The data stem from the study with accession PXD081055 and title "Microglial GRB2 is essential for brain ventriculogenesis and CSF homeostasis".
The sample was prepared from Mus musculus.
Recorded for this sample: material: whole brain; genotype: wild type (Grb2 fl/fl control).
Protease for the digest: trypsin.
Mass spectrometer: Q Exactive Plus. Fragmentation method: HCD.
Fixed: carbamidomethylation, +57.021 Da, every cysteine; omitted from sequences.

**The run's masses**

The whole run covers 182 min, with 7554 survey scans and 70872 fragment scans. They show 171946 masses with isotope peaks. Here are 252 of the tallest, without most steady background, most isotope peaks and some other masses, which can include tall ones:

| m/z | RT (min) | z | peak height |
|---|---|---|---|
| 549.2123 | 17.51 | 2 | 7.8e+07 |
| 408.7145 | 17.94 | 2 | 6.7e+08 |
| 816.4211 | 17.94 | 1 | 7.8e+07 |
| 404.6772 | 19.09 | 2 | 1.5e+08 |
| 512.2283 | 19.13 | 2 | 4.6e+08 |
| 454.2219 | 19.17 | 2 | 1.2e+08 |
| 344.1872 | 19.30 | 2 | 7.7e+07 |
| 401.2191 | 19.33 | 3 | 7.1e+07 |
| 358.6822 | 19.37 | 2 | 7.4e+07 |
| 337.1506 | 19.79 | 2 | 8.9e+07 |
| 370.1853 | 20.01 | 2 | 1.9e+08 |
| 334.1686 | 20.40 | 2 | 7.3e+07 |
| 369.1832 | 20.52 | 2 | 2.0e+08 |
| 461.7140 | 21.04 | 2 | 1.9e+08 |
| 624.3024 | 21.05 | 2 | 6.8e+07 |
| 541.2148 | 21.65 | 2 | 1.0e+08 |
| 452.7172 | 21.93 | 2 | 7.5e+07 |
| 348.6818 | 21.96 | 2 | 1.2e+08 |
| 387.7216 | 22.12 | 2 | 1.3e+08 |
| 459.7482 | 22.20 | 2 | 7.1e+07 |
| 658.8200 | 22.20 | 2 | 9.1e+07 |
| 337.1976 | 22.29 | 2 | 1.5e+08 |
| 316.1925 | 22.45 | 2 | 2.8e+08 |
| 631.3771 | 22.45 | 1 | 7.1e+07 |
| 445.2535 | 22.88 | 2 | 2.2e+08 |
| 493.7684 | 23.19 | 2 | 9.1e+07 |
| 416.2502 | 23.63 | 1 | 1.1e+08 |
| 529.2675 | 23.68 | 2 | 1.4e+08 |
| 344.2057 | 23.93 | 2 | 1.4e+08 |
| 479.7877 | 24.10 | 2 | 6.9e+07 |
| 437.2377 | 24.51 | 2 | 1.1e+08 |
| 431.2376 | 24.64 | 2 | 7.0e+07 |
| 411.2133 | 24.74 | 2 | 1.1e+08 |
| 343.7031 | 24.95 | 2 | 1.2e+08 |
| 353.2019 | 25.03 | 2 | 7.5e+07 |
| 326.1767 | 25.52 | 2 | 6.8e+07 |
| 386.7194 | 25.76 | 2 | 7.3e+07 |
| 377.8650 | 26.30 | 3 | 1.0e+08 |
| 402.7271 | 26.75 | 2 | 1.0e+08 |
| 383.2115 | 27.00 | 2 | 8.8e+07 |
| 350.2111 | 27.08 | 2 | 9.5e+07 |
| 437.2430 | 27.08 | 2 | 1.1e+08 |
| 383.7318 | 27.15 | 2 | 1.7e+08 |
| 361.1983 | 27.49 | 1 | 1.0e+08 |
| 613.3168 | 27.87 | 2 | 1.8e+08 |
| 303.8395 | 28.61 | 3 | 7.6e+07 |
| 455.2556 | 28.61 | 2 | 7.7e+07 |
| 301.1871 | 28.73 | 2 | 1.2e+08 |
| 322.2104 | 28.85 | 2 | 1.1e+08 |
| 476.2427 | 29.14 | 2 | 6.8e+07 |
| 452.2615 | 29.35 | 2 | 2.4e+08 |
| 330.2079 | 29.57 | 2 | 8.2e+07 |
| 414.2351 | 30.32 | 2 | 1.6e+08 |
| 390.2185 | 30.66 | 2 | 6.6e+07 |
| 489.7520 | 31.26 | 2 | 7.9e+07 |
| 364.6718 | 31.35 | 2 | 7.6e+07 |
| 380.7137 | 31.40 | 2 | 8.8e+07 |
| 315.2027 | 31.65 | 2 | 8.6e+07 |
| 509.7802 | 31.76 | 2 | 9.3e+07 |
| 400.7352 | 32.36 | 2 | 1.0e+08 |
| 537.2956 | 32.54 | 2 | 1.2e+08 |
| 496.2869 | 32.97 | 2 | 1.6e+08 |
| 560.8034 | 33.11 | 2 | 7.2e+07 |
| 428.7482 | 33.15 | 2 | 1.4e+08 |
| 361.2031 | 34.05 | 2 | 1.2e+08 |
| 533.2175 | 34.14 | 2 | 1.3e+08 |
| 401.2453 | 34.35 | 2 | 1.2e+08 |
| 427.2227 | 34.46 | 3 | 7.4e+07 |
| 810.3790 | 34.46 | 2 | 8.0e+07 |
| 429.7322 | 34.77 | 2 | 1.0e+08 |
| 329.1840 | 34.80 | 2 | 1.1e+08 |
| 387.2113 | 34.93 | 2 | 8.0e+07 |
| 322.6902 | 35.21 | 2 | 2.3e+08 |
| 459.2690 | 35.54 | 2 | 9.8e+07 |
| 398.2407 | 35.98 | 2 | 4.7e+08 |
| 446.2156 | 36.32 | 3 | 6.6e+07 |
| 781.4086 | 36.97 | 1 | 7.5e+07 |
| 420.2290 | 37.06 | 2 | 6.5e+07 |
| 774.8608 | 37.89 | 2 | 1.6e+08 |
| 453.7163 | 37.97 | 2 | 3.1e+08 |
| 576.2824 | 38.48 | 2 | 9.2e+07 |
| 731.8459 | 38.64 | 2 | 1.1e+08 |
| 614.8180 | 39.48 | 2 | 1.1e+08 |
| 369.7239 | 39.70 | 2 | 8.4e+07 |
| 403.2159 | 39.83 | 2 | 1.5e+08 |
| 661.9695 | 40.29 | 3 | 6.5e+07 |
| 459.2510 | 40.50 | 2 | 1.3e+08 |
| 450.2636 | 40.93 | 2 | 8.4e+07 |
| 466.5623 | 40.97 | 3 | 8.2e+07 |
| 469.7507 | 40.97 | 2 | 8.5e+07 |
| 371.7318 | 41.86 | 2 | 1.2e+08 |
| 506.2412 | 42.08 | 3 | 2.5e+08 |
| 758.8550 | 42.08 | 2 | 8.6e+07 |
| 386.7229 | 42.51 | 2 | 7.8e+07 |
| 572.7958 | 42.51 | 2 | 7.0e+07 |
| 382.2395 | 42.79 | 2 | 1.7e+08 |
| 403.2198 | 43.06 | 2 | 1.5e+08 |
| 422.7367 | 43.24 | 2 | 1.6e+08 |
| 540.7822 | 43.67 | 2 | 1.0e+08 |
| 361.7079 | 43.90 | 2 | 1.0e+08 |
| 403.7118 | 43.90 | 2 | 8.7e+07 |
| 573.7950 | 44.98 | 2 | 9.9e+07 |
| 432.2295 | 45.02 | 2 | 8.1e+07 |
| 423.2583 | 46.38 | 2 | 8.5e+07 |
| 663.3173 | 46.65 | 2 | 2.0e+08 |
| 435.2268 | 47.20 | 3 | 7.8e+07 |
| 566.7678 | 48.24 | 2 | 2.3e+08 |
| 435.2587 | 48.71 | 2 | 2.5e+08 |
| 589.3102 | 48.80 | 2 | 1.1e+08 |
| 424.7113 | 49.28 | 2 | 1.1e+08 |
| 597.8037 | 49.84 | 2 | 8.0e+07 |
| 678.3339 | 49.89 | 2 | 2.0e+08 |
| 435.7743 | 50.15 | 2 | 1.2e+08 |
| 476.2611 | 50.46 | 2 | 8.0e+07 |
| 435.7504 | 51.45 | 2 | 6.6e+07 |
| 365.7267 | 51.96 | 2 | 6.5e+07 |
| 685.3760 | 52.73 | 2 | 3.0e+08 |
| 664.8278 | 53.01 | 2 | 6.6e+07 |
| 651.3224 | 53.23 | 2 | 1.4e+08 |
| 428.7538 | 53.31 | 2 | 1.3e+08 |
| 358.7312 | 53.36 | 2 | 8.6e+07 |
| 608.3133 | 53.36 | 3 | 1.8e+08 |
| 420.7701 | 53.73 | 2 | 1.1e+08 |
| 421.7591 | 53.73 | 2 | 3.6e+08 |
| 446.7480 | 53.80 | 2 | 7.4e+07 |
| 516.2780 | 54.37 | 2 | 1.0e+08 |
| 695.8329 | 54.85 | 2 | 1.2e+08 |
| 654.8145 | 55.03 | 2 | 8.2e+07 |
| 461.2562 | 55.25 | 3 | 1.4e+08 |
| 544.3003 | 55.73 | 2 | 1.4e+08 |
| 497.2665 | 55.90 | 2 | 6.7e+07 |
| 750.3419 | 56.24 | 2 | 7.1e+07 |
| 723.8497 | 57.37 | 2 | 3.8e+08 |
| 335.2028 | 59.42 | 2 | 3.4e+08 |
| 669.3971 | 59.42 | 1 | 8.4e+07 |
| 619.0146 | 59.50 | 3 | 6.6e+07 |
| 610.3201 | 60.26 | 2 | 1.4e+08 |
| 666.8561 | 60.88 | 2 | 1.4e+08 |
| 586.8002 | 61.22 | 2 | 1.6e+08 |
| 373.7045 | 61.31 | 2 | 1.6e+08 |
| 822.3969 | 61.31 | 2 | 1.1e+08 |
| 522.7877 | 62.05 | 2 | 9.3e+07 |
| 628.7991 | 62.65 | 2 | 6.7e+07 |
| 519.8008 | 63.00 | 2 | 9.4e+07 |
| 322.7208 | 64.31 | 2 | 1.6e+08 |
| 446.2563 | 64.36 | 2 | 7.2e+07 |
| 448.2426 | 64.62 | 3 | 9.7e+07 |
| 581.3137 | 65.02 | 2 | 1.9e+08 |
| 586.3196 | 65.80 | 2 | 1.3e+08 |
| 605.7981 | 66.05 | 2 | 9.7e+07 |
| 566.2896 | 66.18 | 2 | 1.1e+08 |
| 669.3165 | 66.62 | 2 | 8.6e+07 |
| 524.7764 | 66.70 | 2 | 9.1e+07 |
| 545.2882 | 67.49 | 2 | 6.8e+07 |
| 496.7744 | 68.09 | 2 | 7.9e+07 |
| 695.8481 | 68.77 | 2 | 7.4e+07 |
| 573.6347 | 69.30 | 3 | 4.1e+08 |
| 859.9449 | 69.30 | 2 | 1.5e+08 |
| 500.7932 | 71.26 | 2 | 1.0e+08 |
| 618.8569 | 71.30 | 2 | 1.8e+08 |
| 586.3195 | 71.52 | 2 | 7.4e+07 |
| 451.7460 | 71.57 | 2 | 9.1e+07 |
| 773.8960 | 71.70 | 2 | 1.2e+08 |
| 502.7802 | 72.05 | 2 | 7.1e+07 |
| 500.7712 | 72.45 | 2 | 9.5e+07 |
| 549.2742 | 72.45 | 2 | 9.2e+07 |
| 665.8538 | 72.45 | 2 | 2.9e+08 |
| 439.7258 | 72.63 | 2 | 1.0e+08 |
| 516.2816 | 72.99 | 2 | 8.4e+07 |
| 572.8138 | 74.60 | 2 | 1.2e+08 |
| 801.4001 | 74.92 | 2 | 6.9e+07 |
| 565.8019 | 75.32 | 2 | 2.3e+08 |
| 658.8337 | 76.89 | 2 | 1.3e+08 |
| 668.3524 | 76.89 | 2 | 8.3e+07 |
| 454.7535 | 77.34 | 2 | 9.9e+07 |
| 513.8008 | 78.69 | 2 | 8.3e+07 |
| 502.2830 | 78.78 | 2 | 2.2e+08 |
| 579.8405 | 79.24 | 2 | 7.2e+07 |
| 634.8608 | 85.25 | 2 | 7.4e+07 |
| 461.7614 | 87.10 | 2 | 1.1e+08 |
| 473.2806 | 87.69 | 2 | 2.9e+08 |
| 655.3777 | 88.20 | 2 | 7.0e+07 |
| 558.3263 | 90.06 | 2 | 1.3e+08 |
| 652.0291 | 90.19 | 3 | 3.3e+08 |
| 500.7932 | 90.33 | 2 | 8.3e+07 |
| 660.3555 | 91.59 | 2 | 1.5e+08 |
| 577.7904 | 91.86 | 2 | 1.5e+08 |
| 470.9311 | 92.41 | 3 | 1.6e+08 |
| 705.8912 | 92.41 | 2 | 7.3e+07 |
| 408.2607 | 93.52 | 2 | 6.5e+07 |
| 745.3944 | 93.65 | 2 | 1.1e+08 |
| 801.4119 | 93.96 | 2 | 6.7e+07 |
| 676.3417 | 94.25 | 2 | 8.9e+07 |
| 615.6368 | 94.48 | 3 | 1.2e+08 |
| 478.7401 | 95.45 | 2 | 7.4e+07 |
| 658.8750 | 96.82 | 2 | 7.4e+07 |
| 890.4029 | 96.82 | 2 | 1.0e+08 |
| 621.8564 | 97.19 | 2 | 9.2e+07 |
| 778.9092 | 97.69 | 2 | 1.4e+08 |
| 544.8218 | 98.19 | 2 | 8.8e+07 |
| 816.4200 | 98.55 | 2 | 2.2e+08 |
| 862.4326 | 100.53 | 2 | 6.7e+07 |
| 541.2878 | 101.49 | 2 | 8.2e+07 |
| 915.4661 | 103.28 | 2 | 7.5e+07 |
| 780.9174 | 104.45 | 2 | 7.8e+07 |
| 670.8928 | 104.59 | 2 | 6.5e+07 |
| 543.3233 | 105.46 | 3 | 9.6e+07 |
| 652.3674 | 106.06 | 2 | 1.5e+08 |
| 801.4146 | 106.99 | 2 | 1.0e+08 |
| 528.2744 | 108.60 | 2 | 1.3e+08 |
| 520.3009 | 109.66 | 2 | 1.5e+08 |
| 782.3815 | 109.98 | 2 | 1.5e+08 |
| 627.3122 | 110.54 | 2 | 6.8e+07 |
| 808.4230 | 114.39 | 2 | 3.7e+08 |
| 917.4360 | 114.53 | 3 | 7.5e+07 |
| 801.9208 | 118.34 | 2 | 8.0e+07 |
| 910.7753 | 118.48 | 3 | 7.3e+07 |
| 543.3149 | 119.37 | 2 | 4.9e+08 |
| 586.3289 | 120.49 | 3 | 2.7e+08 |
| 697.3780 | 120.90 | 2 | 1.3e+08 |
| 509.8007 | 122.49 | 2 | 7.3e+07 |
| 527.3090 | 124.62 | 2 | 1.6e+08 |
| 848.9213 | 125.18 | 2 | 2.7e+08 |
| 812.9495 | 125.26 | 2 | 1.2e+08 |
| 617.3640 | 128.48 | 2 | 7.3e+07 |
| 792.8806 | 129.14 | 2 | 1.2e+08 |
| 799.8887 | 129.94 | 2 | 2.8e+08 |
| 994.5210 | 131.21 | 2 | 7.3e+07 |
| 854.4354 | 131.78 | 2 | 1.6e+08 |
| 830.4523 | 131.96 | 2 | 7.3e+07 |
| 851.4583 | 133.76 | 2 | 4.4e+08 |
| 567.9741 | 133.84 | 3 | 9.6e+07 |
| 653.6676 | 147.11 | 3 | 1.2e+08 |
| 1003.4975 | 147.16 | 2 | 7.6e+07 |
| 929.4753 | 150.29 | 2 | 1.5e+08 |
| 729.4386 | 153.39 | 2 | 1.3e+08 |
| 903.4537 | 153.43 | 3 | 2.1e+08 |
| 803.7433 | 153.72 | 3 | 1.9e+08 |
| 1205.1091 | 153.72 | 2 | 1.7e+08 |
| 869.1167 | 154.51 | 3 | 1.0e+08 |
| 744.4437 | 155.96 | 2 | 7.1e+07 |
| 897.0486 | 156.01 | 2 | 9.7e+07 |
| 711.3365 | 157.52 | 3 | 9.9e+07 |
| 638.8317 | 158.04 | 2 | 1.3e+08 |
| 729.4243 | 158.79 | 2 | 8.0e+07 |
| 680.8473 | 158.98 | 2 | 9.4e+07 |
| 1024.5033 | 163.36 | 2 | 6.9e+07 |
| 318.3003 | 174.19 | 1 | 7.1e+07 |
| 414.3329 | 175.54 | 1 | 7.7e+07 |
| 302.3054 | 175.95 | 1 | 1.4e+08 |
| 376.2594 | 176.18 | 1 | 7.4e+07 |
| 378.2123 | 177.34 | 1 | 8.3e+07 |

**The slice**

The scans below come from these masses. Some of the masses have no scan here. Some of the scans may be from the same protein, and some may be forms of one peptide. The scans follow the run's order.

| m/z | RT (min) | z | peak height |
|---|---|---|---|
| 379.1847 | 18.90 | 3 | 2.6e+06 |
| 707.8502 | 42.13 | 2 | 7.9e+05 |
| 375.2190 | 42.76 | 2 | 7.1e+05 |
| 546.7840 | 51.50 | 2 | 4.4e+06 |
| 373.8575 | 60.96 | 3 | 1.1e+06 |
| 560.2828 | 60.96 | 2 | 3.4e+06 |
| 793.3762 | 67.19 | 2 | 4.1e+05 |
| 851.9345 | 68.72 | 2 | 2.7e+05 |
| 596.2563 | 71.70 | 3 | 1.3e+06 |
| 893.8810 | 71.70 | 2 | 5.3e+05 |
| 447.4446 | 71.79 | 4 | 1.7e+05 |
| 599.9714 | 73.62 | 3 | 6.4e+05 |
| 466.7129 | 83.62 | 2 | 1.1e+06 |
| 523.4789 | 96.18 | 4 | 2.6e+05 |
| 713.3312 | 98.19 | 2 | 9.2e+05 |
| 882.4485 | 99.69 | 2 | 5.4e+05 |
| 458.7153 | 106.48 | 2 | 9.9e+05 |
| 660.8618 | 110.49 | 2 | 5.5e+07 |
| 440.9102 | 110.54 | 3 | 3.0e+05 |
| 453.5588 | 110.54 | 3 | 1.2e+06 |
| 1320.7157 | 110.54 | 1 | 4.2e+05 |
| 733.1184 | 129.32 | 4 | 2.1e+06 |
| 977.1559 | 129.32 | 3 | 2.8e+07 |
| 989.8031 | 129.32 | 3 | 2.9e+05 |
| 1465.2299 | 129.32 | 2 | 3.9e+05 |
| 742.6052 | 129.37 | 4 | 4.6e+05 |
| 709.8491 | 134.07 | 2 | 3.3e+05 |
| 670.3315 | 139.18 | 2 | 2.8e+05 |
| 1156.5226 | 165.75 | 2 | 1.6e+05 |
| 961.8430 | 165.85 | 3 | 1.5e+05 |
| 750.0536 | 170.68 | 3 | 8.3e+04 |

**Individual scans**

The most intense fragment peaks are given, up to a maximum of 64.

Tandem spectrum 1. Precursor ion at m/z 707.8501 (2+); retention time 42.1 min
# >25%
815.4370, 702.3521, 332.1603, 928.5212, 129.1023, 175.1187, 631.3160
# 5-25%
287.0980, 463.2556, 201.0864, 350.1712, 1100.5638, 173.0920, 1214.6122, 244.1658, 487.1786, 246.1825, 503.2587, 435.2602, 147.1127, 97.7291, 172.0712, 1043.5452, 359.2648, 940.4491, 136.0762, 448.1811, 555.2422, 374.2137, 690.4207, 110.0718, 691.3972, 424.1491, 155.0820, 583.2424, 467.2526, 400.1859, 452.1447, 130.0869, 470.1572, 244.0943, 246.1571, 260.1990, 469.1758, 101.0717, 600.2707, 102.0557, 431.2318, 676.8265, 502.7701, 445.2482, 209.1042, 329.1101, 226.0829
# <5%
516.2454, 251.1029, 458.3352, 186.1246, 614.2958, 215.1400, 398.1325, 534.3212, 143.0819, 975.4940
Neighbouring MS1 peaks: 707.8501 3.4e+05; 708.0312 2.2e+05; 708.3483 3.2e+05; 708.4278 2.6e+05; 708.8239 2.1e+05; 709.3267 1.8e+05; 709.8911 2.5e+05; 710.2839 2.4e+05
What each peak is:
y7	815.4370
y6	702.3521
y8	928.5212
y1	175.1187
y5	631.3160
int. NGD	287.0980
b2	201.0864
y10	1100.5638
a2	173.0920
y11	1214.6122
b5	487.1786
y4	503.2587
int. NG	172.0712
y9	1043.5452
y3	374.2137
b6-NH3	583.2424
int. NGDI	400.1859
b5-NH3	470.1572
int. EN	244.0943
y2	246.1571
imm(Q)	101.0717
imm(E)	102.0557
int. EN-H2O	226.0829
y5-NH3	614.2958
What it could be:
1. AENGDIIAQEQAR [almost certain, 99%]

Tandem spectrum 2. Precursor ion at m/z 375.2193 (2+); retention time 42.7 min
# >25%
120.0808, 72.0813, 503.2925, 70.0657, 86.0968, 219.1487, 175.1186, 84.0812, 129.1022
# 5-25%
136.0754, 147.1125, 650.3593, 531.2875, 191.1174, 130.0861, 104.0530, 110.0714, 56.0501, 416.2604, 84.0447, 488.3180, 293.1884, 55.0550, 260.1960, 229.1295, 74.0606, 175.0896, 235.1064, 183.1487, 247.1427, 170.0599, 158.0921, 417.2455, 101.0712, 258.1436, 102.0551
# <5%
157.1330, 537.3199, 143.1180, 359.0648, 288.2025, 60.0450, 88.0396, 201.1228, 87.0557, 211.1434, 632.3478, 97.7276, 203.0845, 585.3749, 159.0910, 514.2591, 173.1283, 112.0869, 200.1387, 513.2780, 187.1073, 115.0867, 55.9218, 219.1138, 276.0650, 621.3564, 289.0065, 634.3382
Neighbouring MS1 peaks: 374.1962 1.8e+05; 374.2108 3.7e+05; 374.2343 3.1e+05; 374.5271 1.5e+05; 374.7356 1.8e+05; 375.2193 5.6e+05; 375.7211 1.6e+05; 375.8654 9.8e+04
What each peak is:
imm(F)	120.0808
imm(V)	72.0813
y5	503.2925
imm(L/I)	86.0968
a2	219.1487
y1	175.1186
y6	650.3593
y4	416.2604
int. FS	235.1064
b2	247.1427
y1-NH3	158.0921
int. SGI	258.1436
imm(S)	60.0450
y6-H2O	632.3478
imm(R-NH3)	112.0869
What it could be:
1. VFSGIAR [highly likely, 95%]

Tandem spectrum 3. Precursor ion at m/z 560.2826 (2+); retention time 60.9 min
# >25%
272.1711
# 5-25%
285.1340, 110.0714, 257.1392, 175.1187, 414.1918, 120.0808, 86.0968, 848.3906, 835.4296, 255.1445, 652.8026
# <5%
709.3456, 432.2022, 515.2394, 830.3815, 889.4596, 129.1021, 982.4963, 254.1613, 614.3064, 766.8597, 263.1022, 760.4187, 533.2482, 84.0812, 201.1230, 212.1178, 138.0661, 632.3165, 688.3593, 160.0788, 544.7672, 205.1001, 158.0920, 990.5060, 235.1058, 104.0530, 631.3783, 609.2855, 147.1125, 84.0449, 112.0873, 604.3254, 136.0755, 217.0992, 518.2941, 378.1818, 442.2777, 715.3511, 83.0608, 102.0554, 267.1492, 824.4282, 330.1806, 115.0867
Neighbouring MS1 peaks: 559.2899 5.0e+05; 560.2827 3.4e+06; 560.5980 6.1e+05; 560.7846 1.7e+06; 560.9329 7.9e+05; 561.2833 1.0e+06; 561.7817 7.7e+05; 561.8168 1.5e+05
What each peak is:
y2	272.1711
b2	285.1340
imm(H)	110.0714
a2	257.1392
y1	175.1187
b3-H2O	414.1918
imm(F)	120.0808
b7	848.3906
y7	835.4296
y2-NH3	255.1445
b3	432.2022
b4-H2O	515.2394
b7-H2O	830.3815
y8	982.4963
y2-H2O	254.1613
b5-H2O	614.3064
b4	533.2482
int. TV	201.1230
b5	632.3165
y6	688.3593
y1-NH3	158.0920
imm(R-NH3)	112.0873
a5	604.3254
b6-H2O	715.3511
What it could be:
1. HFFTVTDPR [almost certain, 99%]

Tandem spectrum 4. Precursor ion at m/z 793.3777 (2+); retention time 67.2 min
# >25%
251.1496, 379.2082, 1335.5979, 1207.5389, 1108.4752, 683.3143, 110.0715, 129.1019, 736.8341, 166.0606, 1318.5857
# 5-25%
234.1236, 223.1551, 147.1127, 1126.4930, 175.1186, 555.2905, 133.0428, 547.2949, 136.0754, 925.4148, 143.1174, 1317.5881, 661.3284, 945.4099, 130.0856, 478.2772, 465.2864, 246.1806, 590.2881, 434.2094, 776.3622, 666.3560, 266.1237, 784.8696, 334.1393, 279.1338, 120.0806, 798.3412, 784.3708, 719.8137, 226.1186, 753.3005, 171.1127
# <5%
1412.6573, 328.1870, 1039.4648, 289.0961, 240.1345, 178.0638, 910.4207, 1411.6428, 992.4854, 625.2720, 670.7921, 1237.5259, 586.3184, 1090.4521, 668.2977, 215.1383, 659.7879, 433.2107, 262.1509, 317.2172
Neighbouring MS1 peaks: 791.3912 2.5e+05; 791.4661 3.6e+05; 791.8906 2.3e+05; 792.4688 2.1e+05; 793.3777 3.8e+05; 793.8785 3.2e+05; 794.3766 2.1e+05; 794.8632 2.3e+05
What each peak is:
b2	251.1496
b3	379.2082
y11	1335.5979
y10	1207.5389
y9	1108.4752
imm(H)	110.0715
y1-H2O	129.1019
y12++	736.8341
a2	223.1551
y1	147.1127
imm(C(cam))	133.0428
imm(Y)	136.0754
b7	925.4148
y11-H2O	1317.5881
y6	661.3284
y8	945.4099
y1-NH3	130.0856
b4	478.2772
y2	246.1806
int. HQ	266.1237
precursor-H2O++ isotope	784.8696
imm(F)	120.0806
y7	798.3412
precursor-H2O++	784.3708
b11++	670.7921
y9-H2O	1090.4521
y11++	668.2977
y11-NH3++	659.7879
What it could be:
1. LHQVYFDAPSCVK with a sodium ion in place of a proton (+21.982 Da) (unlocalised) [highly likely, 90%]

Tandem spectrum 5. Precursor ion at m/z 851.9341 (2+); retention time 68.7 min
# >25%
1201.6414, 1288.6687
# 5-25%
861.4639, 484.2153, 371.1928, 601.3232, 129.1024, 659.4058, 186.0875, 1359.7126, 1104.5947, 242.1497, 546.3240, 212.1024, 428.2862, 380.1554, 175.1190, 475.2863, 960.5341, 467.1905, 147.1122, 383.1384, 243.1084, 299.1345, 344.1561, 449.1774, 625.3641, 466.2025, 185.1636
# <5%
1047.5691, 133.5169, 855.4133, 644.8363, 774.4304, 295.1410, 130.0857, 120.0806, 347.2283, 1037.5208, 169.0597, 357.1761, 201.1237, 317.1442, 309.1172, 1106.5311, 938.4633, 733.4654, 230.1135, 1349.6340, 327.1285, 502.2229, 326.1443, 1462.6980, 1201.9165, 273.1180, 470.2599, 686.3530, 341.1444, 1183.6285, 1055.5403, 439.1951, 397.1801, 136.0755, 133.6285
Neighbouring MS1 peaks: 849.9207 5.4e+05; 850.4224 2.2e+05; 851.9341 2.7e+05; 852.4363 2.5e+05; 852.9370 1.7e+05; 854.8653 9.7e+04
What each peak is:
y12	1201.6414
y13	1288.6687
y8	861.4639
b6-H2O	484.2153
y12++	601.3232
y1-H2O	129.1024
y6	659.4058
b2	186.0875
y14	1359.7126
y11	1104.5947
y5	546.3240
int. QT-H2O	212.1024
y4	475.2863
y9	960.5341
y1	147.1122
b3	243.1084
b4	344.1561
y10	1047.5691
y13++	644.8363
y7	774.4304
y1-NH3	130.0857
y3	347.2283
b2-NH3	169.0597
int. TASP	357.1761
int. TV	201.1237
int. GTAS	317.1442
int. QT	230.1135
b4-NH3	327.1285
b6	502.2229
b4-H2O	326.1443
y12-H2O	1183.6285
b5-H2O	397.1801
What it could be:
1. GQGTASPGSVSDLAQTVK [almost certain, 99%]

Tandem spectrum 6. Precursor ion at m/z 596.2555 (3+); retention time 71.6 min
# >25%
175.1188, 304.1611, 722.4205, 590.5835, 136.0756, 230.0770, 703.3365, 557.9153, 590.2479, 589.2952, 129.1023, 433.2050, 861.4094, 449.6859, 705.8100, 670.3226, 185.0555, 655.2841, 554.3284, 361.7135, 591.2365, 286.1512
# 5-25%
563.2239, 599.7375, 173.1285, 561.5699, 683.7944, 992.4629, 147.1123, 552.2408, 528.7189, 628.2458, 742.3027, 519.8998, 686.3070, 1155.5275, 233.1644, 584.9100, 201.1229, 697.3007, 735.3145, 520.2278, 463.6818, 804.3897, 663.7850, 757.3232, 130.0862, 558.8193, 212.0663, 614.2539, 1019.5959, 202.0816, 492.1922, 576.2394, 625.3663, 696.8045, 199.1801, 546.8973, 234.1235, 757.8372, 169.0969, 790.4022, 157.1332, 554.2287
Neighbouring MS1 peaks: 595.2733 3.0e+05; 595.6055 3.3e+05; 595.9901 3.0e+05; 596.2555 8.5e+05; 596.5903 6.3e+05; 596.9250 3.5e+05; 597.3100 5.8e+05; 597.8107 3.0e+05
What each peak is:
y1	175.1188
y2	304.1611
precursor-NH3+++	590.5835
b2	230.0770
y6	703.3365
y15+++	557.9153
precursor-H2O+++	590.2479
y5	589.2952
y3	433.2050
y8	861.4094
y13++	705.8100
y12++	655.2841
y2-H2O	286.1512
y10++	563.2239
y14+++	519.8998
y6-NH3	686.3070
y13-NH3++	697.3007
y7	804.3897
b2-H2O	212.0663
a2	202.0816
y13-H2O++	696.8045
y10-H2O++	554.2287
What it could be:
1. DNFTAIPEGTNGVEER, carrying a calcium ion in place of two protons (+37.947 Da) at an undetermined site [highly likely, 90%]

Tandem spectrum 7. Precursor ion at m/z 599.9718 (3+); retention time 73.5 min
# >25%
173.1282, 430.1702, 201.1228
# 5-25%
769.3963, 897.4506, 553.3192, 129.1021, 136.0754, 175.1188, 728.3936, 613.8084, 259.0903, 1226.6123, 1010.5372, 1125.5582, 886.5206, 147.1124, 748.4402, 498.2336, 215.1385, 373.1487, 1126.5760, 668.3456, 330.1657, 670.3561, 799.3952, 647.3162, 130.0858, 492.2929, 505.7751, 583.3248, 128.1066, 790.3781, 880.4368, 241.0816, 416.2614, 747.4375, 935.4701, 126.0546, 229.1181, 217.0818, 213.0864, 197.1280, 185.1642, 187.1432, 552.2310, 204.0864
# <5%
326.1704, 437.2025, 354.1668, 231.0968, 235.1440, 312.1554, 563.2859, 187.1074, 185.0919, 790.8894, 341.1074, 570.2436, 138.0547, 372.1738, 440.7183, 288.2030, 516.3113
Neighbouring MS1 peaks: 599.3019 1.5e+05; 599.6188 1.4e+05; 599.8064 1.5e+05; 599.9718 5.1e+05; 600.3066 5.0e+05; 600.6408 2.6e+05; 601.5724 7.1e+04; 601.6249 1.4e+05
What each peak is:
a2	173.1282
b2	201.1228
y6	769.3963
y7	897.4506
y4	553.3192
y1	175.1188
y10++	613.8084
int. EE	259.0903
y10	1226.6123
y8	1010.5372
y9	1125.5582
int. LT	215.1385
y5	668.3456
b3	330.1657
y11++	670.3561
y13++	799.3952
y8++	505.7751
y7-NH3	880.4368
int. EE-H2O	241.0816
y3	416.2614
int. VE	229.1181
int. TD	217.0818
int. LT-H2O	197.1280
int. LT-CO	187.1432
int. EEL-H2O	354.1668
int. EE-CO	231.0968
b3-H2O	312.1554
y9++	563.2859
y13-NH3++	790.8894
int. EEL	372.1738
y7-NH3++	440.7183
y2	288.2030
What it could be:
1. TVEELTDLQTDHQLR [almost certain, 99%]

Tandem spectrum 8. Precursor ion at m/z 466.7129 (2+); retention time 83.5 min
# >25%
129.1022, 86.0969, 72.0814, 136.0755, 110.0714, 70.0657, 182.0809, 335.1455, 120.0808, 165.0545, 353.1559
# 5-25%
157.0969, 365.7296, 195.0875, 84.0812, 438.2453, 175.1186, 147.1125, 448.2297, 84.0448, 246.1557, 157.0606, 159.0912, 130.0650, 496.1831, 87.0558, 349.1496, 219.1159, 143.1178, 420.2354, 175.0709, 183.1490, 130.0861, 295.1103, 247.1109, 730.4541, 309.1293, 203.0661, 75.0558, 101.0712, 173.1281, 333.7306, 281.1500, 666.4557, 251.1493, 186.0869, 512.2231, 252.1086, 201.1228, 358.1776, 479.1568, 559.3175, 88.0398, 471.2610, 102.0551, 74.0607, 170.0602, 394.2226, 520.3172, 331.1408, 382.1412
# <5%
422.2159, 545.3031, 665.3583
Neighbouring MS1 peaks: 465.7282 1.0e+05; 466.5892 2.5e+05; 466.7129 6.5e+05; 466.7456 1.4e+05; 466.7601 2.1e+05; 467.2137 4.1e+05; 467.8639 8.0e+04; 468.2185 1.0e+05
What each peak is:
a2	129.1022
imm(V)	72.0814
imm(Y)	136.0755
y1	182.0809
imm(F)	120.0808
b2	157.0969
int. NSFM(ox)	496.1831
imm(N)	87.0558
int. NSF	349.1496
y2	281.1500
b4	358.1776
int. NSF-H2O	331.1408
int. SFM(ox)	382.1412
What it could be:
1. GVNSFM(ox)VY [about even, 50%]
2. something else [about even, 50%]

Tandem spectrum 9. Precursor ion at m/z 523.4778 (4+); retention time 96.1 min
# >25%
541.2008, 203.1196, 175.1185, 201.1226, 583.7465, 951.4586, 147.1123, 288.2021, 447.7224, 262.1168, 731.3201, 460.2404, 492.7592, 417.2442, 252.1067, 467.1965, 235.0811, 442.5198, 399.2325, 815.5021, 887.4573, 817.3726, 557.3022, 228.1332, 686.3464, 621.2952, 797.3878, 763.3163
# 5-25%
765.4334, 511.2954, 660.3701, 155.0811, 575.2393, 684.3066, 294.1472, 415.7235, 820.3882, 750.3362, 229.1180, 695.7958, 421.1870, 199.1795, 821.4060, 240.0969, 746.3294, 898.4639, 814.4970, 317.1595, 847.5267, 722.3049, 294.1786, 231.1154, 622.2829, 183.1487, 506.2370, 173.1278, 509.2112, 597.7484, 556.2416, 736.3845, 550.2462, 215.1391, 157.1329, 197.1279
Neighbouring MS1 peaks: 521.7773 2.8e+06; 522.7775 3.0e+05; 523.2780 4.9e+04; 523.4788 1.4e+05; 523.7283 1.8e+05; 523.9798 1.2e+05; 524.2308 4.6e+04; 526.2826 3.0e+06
What each peak is:
b9++	541.2008
y1	175.1185
y2	288.2021
y12-CH4SO++	731.3201
y3	417.2442
b2	252.1067
b4	467.1965
b2-NH3	235.0811
y3-H2O	399.2325
y5-CH4SO	557.3022
y6-CH4SO	686.3464
y5	621.2952
y12++	763.3163
y6	750.3362
b10++	597.7484
What it could be:
1. NHQSVAEYNIFEGM(ox)ELR with a calcium ion in place of two protons (+37.947 Da); the site is not settled [highly likely, 90%]

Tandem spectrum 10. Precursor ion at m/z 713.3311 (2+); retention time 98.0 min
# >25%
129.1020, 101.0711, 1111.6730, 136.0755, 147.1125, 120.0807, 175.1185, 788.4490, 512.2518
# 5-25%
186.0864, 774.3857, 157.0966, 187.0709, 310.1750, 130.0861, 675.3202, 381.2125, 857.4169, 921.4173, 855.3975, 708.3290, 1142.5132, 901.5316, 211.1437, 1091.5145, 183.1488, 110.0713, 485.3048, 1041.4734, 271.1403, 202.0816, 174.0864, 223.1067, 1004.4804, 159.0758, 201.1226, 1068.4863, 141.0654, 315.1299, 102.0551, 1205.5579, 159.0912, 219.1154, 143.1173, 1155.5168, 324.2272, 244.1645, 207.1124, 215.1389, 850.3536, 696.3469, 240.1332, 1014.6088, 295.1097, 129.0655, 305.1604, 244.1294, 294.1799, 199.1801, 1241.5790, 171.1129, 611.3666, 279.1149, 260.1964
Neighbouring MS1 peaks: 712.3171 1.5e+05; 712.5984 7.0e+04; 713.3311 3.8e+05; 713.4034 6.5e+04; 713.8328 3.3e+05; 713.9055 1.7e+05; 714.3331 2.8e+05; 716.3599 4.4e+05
What each peak is:
a2	129.1020
imm(Y)	136.0755
y1	147.1125
imm(F)	120.0807
y4	512.2518
y6	774.3857
b2	157.0966
y2	310.1750
y1-NH3	130.0861
y5	675.3202
y3	381.2125
y7-CH4SO	857.4169
y7	921.4173
y9-CH4SO	1091.5145
b3	271.1403
y8	1068.4863
y10-CH4SO	1205.5579
y9	1155.5168
What it could be:
1. GVNSFM(ox)VYMAYK [almost certain, 99%]

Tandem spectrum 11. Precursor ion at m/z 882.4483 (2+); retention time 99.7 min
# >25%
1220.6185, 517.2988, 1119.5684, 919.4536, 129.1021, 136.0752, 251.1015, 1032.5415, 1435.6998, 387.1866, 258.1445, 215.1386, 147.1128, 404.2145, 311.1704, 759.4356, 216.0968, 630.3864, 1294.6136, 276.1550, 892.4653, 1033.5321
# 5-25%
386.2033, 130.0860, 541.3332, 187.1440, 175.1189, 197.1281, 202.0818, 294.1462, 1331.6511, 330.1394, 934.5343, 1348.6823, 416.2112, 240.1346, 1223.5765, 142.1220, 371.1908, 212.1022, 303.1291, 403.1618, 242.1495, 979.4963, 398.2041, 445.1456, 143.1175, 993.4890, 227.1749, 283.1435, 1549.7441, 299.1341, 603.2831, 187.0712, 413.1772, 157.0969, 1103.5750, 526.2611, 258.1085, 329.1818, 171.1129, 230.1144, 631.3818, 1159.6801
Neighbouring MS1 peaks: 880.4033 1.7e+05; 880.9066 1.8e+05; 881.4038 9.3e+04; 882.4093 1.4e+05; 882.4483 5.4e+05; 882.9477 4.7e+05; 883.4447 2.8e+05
What each peak is:
y10	1220.6185
y4	517.2988
y9	1119.5684
y7	919.4536
y1-H2O	129.1021
y8	1032.5415
y12	1435.6998
y3-NH3	387.1866
y2-H2O	258.1445
b2	215.1386
y1	147.1128
y3	404.2145
b3-H2O	311.1704
int. TN	216.0968
y5	630.3864
y2	276.1550
y3-H2O	386.2033
y1-NH3	130.0860
a2	187.1440
b2-H2O	197.1281
int. NS	202.0818
y11-NH3	1331.6511
int. NSQ	330.1394
y11	1348.6823
b4	416.2112
int. LQE	371.1908
int. QT-H2O	212.1022
int. TNS	303.1291
int. LCE	403.1618
int. LQ	242.1495
b4-H2O	398.2041
int. IL	227.1749
y13	1549.7441
b5-H2O	526.2611
int. QE	258.1085
b3	329.1818
int. QT	230.1144
What it could be:
1. LTNSQTSLCEILQEK [almost certain, 99%]

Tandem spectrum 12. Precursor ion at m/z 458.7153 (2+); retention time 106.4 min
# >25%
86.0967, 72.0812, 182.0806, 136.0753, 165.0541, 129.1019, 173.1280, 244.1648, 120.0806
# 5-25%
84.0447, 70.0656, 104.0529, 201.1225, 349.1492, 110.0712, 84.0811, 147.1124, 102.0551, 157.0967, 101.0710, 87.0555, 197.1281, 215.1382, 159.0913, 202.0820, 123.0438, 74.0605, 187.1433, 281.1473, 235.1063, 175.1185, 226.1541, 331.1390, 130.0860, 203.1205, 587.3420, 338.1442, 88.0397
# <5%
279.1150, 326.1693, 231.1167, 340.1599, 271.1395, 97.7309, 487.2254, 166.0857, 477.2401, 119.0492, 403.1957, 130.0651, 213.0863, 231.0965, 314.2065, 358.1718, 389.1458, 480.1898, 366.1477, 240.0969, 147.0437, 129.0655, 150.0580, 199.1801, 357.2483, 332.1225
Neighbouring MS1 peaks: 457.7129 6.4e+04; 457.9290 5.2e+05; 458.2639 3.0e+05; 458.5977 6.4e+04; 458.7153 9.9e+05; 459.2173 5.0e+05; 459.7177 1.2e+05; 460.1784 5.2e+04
What each peak is:
imm(V)	72.0812
y1	182.0806
imm(Y)	136.0753
a2	129.1019
imm(F)	120.0806
imm(M)	104.0529
int. NSF	349.1492
b2	157.0967
imm(N)	87.0555
y2	281.1473
int. NSF-H2O	331.1390
b4-H2O	340.1599
b3	271.1395
b5-H2O	487.2254
b4	358.1718
int. NSFM	480.1898
int. SFM	366.1477
What it could be:
1. GVNSFMVY [about even, 55%]
2. something else [about even, 45%]

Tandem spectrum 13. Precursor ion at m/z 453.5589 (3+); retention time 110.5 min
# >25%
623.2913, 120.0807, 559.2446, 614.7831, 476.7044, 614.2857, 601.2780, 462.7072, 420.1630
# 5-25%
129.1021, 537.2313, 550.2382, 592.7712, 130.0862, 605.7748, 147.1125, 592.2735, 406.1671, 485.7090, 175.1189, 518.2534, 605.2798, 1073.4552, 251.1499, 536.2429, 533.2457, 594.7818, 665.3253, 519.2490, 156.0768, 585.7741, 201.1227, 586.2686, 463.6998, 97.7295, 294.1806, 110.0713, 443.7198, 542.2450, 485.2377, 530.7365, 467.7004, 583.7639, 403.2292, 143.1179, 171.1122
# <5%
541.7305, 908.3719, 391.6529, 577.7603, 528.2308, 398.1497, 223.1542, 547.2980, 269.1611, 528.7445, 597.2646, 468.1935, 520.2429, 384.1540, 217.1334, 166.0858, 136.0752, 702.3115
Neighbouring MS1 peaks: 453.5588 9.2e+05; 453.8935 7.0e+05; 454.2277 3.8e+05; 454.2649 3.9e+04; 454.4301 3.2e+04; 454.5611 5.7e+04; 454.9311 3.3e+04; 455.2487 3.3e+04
What each peak is:
y10++	623.2913
imm(F)	120.0807
y10-NH3++	614.7831
b8++	476.7044
y10-H2O++	614.2857
y1-H2O	129.1021
y1-NH3	130.0862
y1	147.1125
b9++	533.2457
b2	201.1227
y2	294.1806
b8-H2O++	467.7004
b8-NH3++	468.1935
y5	702.3115
What it could be:
1. ISKQEAQELFK with a calcium ion in place of two protons (+37.947 Da); the site is not settled [highly likely, 90%]

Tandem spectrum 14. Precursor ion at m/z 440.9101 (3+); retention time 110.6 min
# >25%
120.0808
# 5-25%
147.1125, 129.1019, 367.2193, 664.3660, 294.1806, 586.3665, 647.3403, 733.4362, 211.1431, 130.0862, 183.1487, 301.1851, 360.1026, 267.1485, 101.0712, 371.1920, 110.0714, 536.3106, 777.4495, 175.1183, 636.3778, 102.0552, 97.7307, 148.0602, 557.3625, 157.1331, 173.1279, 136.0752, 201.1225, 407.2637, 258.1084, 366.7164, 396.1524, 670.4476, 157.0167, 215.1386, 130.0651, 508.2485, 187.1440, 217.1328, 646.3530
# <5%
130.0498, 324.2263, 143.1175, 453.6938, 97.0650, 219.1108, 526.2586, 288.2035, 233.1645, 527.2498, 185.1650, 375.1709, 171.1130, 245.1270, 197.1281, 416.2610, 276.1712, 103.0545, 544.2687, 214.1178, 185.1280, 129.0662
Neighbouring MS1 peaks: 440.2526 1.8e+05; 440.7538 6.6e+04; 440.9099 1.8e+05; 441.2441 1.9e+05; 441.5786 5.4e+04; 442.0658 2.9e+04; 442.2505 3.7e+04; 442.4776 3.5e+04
Compared with scan 13, the neutral mass is about 37.95 Da lighter. The peaks in common include that scan's b2, y1 and y2. Moved by the same mass: that scan's y5 to 664.3660.
What each peak is:
imm(F)	120.0808
y1	147.1125
y1-H2O	129.1019
y5	664.3660
y2	294.1806
y5-NH3	647.3403
y1-NH3	130.0862
imm(Q)	101.0712
int. QEL	371.1920
y4	536.3106
imm(E)	102.0552
a2	173.1279
b2	201.1225
y3	407.2637
y5-H2O	646.3530
y2-H2O	276.1712
What it could be:
1. ISKQEAQELFK [almost certain, 99%]

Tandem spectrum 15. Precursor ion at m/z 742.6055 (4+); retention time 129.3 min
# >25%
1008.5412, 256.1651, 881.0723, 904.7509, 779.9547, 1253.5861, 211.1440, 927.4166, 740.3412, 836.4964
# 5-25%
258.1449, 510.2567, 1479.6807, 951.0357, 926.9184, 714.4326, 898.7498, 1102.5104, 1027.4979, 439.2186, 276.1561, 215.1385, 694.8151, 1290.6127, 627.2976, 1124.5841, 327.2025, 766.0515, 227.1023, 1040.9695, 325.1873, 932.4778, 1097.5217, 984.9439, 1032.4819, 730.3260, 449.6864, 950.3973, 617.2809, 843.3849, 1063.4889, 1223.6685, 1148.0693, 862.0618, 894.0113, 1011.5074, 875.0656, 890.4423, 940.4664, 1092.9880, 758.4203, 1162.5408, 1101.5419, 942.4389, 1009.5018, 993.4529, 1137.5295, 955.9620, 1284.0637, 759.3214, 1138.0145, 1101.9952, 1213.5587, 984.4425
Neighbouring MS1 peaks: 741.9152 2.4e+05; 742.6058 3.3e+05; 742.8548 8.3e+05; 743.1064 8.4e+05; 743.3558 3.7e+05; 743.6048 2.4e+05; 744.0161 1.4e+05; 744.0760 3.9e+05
What each peak is:
b3	256.1651
y24+++	881.0723
y25+++	904.7509
y11	1253.5861
y16++ isotope	927.4166
y6	740.3412
y2-H2O	258.1449
y4	510.2567
y16++	926.9184
y9	1027.4979
y3	439.2186
y2	276.1561
int. LT	215.1385
y11++	627.2976
b4	327.2025
int. PE	227.1023
y18++	1040.9695
y19++	1097.5217
y17++ isotope	984.9439
y23+++	862.0618
y8	940.4664
y26+++	942.4389
y23-NH3++	1284.0637
y13++	759.3214
y21++	1213.5587
y17++	984.4425
What it could be:
1. AALAGGTTMIIDHVVPEPESSLTEAYEK plus a calcium ion in place of two protons (+37.947 Da), site not determined [highly likely, 90%]

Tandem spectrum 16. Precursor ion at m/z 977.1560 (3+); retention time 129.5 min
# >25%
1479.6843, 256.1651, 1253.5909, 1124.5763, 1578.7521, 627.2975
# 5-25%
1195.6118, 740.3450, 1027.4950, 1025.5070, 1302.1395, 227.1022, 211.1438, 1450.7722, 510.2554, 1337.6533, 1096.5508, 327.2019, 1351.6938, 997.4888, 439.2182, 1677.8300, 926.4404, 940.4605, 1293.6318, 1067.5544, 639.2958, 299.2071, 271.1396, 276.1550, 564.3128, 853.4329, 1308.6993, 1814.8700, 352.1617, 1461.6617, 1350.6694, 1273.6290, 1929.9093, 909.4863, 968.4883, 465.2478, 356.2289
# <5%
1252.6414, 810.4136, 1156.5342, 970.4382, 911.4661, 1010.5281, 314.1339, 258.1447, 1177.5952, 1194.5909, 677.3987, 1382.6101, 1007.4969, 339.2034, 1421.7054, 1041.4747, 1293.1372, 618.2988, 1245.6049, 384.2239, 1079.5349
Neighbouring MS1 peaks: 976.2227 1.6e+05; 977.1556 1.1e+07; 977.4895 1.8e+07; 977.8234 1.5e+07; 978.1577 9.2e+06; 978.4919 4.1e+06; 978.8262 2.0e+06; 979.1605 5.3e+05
Against scan 15, the neutral mass is about 37.95 Da lighter. Shared peaks include that scan's y2, y3, y4, y6, y8, y9, y11 and y11++. Shifted by that mass, divided by the ion's charge: scan 15's y21++ to 1194.5909.
What each peak is:
y13	1479.6843
b3	256.1651
y11	1253.5909
y14	1578.7521
y11++	627.2975
y6	740.3450
y9	1027.4950
y24++	1302.1395
int. PE	227.1022
b15	1450.7722
y4	510.2554
y25++	1337.6533
b4	327.2019
b14	1351.6938
y3	439.2182
y15	1677.8300
y8	940.4605
y24-H2O++ isotope	1293.6318
y5	639.2958
a4	299.2071
y2	276.1550
y7	853.4329
y16	1814.8700
int. DHV	352.1617
y13-H2O	1461.6617
y23++	1273.6290
y17	1929.9093
int. IDHV	465.2478
a5	356.2289
b13	1252.6414
y10	1156.5342
int. PES	314.1339
y2-H2O	258.1447
y21++	1194.5909
y24-H2O++	1293.1372
y11-H2O++	618.2988
b5	384.2239
What it could be:
1. AALAGGTTMIIDHVVPEPESSLTEAYEK [almost certain, 99%]

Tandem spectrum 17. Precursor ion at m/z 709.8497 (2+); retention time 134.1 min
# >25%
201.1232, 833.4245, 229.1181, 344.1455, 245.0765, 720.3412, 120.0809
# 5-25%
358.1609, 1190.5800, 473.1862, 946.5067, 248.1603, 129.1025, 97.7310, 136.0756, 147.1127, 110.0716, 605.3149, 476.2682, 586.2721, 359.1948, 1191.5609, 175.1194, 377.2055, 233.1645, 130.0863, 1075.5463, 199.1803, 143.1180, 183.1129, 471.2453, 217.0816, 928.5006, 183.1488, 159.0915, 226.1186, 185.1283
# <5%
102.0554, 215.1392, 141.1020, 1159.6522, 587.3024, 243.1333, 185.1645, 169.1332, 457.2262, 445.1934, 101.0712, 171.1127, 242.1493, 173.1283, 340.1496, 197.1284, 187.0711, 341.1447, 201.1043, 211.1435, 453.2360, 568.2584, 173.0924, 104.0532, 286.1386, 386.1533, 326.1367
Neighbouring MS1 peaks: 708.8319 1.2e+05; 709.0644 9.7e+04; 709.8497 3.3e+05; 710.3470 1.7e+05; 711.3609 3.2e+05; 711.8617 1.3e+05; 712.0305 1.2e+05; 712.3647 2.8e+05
What each peak is:
a2	201.1232
y7	833.4245
b2	229.1181
b3	344.1455
int. DE	245.0765
y6	720.3412
int. LDE	358.1609
y10	1190.5800
b4	473.1862
y8	946.5067
y2	248.1603
y1-H2O	129.1025
y1	147.1127
y5	605.3149
y4	476.2682
b5	586.2721
y3-H2O	359.1948
y3	377.2055
y1-NH3	130.0863
y9	1075.5463
int. LDEL	471.2453
int. DE-CO	217.0816
y8-H2O	928.5006
imm(E)	102.0554
int. EL-CO	215.1392
y5-H2O	587.3024
int. EL	243.1333
int. LDEV	457.2262
a4	445.1934
int. LDE-H2O	340.1496
b5-H2O	568.2584
b3-H2O	326.1367
What it could be:
1. DLDELLDEVETK [almost certain, 99%]

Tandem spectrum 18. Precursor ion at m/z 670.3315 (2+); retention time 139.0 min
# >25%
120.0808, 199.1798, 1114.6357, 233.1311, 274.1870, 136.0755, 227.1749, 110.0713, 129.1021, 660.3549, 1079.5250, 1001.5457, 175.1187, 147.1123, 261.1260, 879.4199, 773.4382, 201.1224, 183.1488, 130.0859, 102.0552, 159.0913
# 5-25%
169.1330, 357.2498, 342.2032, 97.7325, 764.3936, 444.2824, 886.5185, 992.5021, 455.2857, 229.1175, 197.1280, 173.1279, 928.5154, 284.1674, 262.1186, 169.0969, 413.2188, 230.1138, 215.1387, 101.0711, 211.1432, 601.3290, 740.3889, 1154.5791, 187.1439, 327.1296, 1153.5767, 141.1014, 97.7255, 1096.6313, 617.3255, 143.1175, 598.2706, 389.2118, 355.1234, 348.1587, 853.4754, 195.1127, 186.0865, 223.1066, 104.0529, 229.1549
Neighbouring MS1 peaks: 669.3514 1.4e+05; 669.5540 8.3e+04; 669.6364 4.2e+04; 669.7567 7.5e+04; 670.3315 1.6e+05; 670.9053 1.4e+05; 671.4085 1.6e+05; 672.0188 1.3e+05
What each peak is:
imm(F)	120.0808
a2	233.1311
y2	274.1870
y9	1079.5250
y1	175.1187
b2	261.1260
y7	879.4199
y6	764.3936
y8	992.5021
b2-CH4SO	197.1280
y5	617.3255
y3	389.2118
b3	348.1587
imm(M)	104.0529
What it could be:
1. M(ox)LSLDFLDDVR [almost certain, 99%]

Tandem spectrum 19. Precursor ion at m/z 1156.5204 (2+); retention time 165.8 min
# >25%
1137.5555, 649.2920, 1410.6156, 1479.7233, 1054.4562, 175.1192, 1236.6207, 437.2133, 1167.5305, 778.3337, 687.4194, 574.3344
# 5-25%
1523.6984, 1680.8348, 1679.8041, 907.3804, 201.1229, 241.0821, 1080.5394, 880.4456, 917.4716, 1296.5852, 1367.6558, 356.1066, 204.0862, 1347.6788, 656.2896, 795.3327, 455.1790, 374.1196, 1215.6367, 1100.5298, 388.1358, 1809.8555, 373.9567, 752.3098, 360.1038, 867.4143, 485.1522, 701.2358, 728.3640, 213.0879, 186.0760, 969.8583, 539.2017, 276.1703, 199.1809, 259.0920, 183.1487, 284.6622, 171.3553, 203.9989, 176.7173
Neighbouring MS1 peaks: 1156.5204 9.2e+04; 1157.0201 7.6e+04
What each peak is:
y5	649.2920
y11	1410.6156
y8	1054.4562
y1	175.1192
y3	437.2133
y9	1167.5305
y6	778.3337
y12	1523.6984
y7	907.3804
y10	1296.5852
b4-H2O	455.1790
b3	360.1038
What it could be:
1. EDDLDSLINEIFEEPDFDR as its M+1 isotope [almost certain, 99%]

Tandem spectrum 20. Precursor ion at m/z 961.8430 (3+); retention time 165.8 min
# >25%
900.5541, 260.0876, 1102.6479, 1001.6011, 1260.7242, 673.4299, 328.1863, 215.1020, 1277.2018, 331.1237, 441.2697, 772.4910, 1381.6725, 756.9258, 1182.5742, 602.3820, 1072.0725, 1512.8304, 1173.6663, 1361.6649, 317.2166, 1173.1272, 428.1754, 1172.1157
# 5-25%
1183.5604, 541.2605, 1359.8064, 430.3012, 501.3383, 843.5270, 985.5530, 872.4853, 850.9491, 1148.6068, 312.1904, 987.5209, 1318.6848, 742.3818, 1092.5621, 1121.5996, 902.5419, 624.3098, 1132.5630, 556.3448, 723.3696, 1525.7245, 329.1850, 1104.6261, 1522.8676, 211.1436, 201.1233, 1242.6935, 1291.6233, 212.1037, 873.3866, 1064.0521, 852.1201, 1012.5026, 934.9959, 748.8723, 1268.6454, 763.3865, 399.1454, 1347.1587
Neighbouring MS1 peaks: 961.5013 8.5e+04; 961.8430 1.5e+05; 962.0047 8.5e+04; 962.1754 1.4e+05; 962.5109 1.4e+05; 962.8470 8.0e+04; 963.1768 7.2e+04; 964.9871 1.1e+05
What each peak is: none
What it could be: no peptide assigned

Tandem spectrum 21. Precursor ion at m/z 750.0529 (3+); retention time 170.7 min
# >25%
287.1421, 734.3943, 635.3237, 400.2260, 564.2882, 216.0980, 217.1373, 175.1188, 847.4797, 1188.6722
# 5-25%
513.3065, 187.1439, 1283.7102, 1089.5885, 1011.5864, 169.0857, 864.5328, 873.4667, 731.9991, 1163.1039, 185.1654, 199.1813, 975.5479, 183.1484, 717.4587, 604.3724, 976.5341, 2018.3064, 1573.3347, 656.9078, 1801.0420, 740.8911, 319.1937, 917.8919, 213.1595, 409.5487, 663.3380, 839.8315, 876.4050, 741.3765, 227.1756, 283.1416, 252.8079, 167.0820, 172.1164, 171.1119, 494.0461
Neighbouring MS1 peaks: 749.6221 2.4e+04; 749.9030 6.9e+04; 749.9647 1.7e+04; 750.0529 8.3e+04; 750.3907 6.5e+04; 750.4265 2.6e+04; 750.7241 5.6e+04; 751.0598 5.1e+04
What each peak is:
b2	287.1421
y7	734.3943
y6	635.3237
b3	400.2260
y5	564.2882
y1	175.1188
y8	847.4797
b4	513.3065
y10	1089.5885
int. LV-CO	185.1654
int. LL-CO	199.1813
int. LV	213.1595
int. LL	227.1756
int. VA	171.1119
What it could be:
1. (ac)-MLLLADM(ox)DVVNQLVAGGQFR [almost certain, 99%]

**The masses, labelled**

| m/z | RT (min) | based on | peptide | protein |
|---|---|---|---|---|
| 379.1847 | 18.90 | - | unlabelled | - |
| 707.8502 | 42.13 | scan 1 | AENGDIIAQEQAR | Dpysl3 |
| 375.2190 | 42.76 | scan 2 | VFSGIAR | Efl1 |
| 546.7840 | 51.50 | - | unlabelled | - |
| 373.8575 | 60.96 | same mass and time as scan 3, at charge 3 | HFFTVTDPR | Sfxn3 (or a close relative) |
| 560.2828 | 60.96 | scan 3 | HFFTVTDPR | Sfxn3 (or a close relative) |
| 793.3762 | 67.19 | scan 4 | LHQVYFDAPSCVK + a sodium ion in place of a proton (+21.982 Da) (site open) | Syp |
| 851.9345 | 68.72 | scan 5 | GQGTASPGSVSDLAQTVK | Adcy9 |
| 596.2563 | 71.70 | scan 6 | DNFTAIPEGTNGVEER with a calcium ion in place of two protons (+37.947 Da); the site is not settled | Dpysl3 |
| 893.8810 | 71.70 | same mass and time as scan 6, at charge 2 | DNFTAIPEGTNGVEER with a calcium ion in place of two protons (+37.947 Da); the site is not settled | Dpysl3 |
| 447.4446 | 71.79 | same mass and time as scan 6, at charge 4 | DNFTAIPEGTNGVEER plus a calcium ion in place of two protons (+37.947 Da), site not determined | Dpysl3 |
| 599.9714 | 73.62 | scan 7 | TVEELTDLQTDHQLR | Cfap418 |
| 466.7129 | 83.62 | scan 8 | GVNSFM(ox)VY (uncertain) | Dpysl3, if the peptide is right |
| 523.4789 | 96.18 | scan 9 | NHQSVAEYNIFEGM(ox)ELR with a calcium ion in place of two protons (+37.947 Da); the site is not settled | Dpysl3 |
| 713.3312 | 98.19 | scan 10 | GVNSFM(ox)VYMAYK | Dpysl3 |
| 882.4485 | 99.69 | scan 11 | LTNSQTSLCEILQEK | Adcy9 |
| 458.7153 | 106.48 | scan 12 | GVNSFMVY (uncertain) | Dpysl3, if the peptide is right |
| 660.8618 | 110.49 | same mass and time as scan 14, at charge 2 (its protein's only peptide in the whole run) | ISKQEAQELFK | Crnkl1 (rests on one peptide) |
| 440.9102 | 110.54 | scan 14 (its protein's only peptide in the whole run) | ISKQEAQELFK | Crnkl1 (rests on one peptide) |
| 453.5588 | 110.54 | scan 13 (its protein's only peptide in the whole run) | ISKQEAQELFK plus a calcium ion in place of two protons (+37.947 Da), site not determined | Crnkl1 (rests on one peptide) |
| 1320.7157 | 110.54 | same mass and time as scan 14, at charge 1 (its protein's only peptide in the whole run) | ISKQEAQELFK | Crnkl1 (rests on one peptide) |
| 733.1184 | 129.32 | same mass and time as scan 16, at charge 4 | AALAGGTTMIIDHVVPEPESSLTEAYEK | Dpysl3 |
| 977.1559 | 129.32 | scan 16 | AALAGGTTMIIDHVVPEPESSLTEAYEK | Dpysl3 |
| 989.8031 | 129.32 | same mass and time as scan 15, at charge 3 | AALAGGTTMIIDHVVPEPESSLTEAYEK plus a calcium ion in place of two protons (+37.947 Da), site not determined | Dpysl3 |
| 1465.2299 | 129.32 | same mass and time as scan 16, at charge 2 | AALAGGTTMIIDHVVPEPESSLTEAYEK | Dpysl3 |
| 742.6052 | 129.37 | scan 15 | AALAGGTTMIIDHVVPEPESSLTEAYEK + a calcium ion in place of two protons (+37.947 Da) (site open) | Dpysl3 |
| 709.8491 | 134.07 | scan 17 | DLDELLDEVETK | Cfap418 |
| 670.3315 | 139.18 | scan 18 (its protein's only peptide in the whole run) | M(ox)LSLDFLDDVR | Sec11a (rests on one peptide) |
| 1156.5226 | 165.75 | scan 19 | EDDLDSLINEIFEEPDFDR as its M+1 isotope | Cfap418 |
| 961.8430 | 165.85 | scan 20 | unlabelled | - |
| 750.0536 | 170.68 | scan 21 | (ac)-MLLLADM(ox)DVVNQLVAGGQFR | Syp |

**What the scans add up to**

- Scans 1, 6, 9, 10, 15 and 16: 5 peptides of Dihydropyrimidinase-related protein 3 (Dpysl3, Q62188). These scans cover residues 95-122, 160-171, 199-211, 346-361 and 424-440 of its 570 residues. Scans 8 and 12 may belong here too.
- Scans 4 and 21: 2 peptides of Synaptophysin (Syp, Q62277). These scans cover residues 1-20 and 77-89 of its 314 residues.
- Scans 5 and 11: 2 peptides of Adenylate cyclase type 9 (Adcy9, P51830). These scans cover residues 605-622 and 685-699 of its 1353 residues.
- Scans 7, 17 and 19: 3 peptides of Cilia- and flagella-associated protein 418 (Cfap418, Q3UJP5). These scans cover residues 4-15, 61-79 and 189-203 of its 209 residues.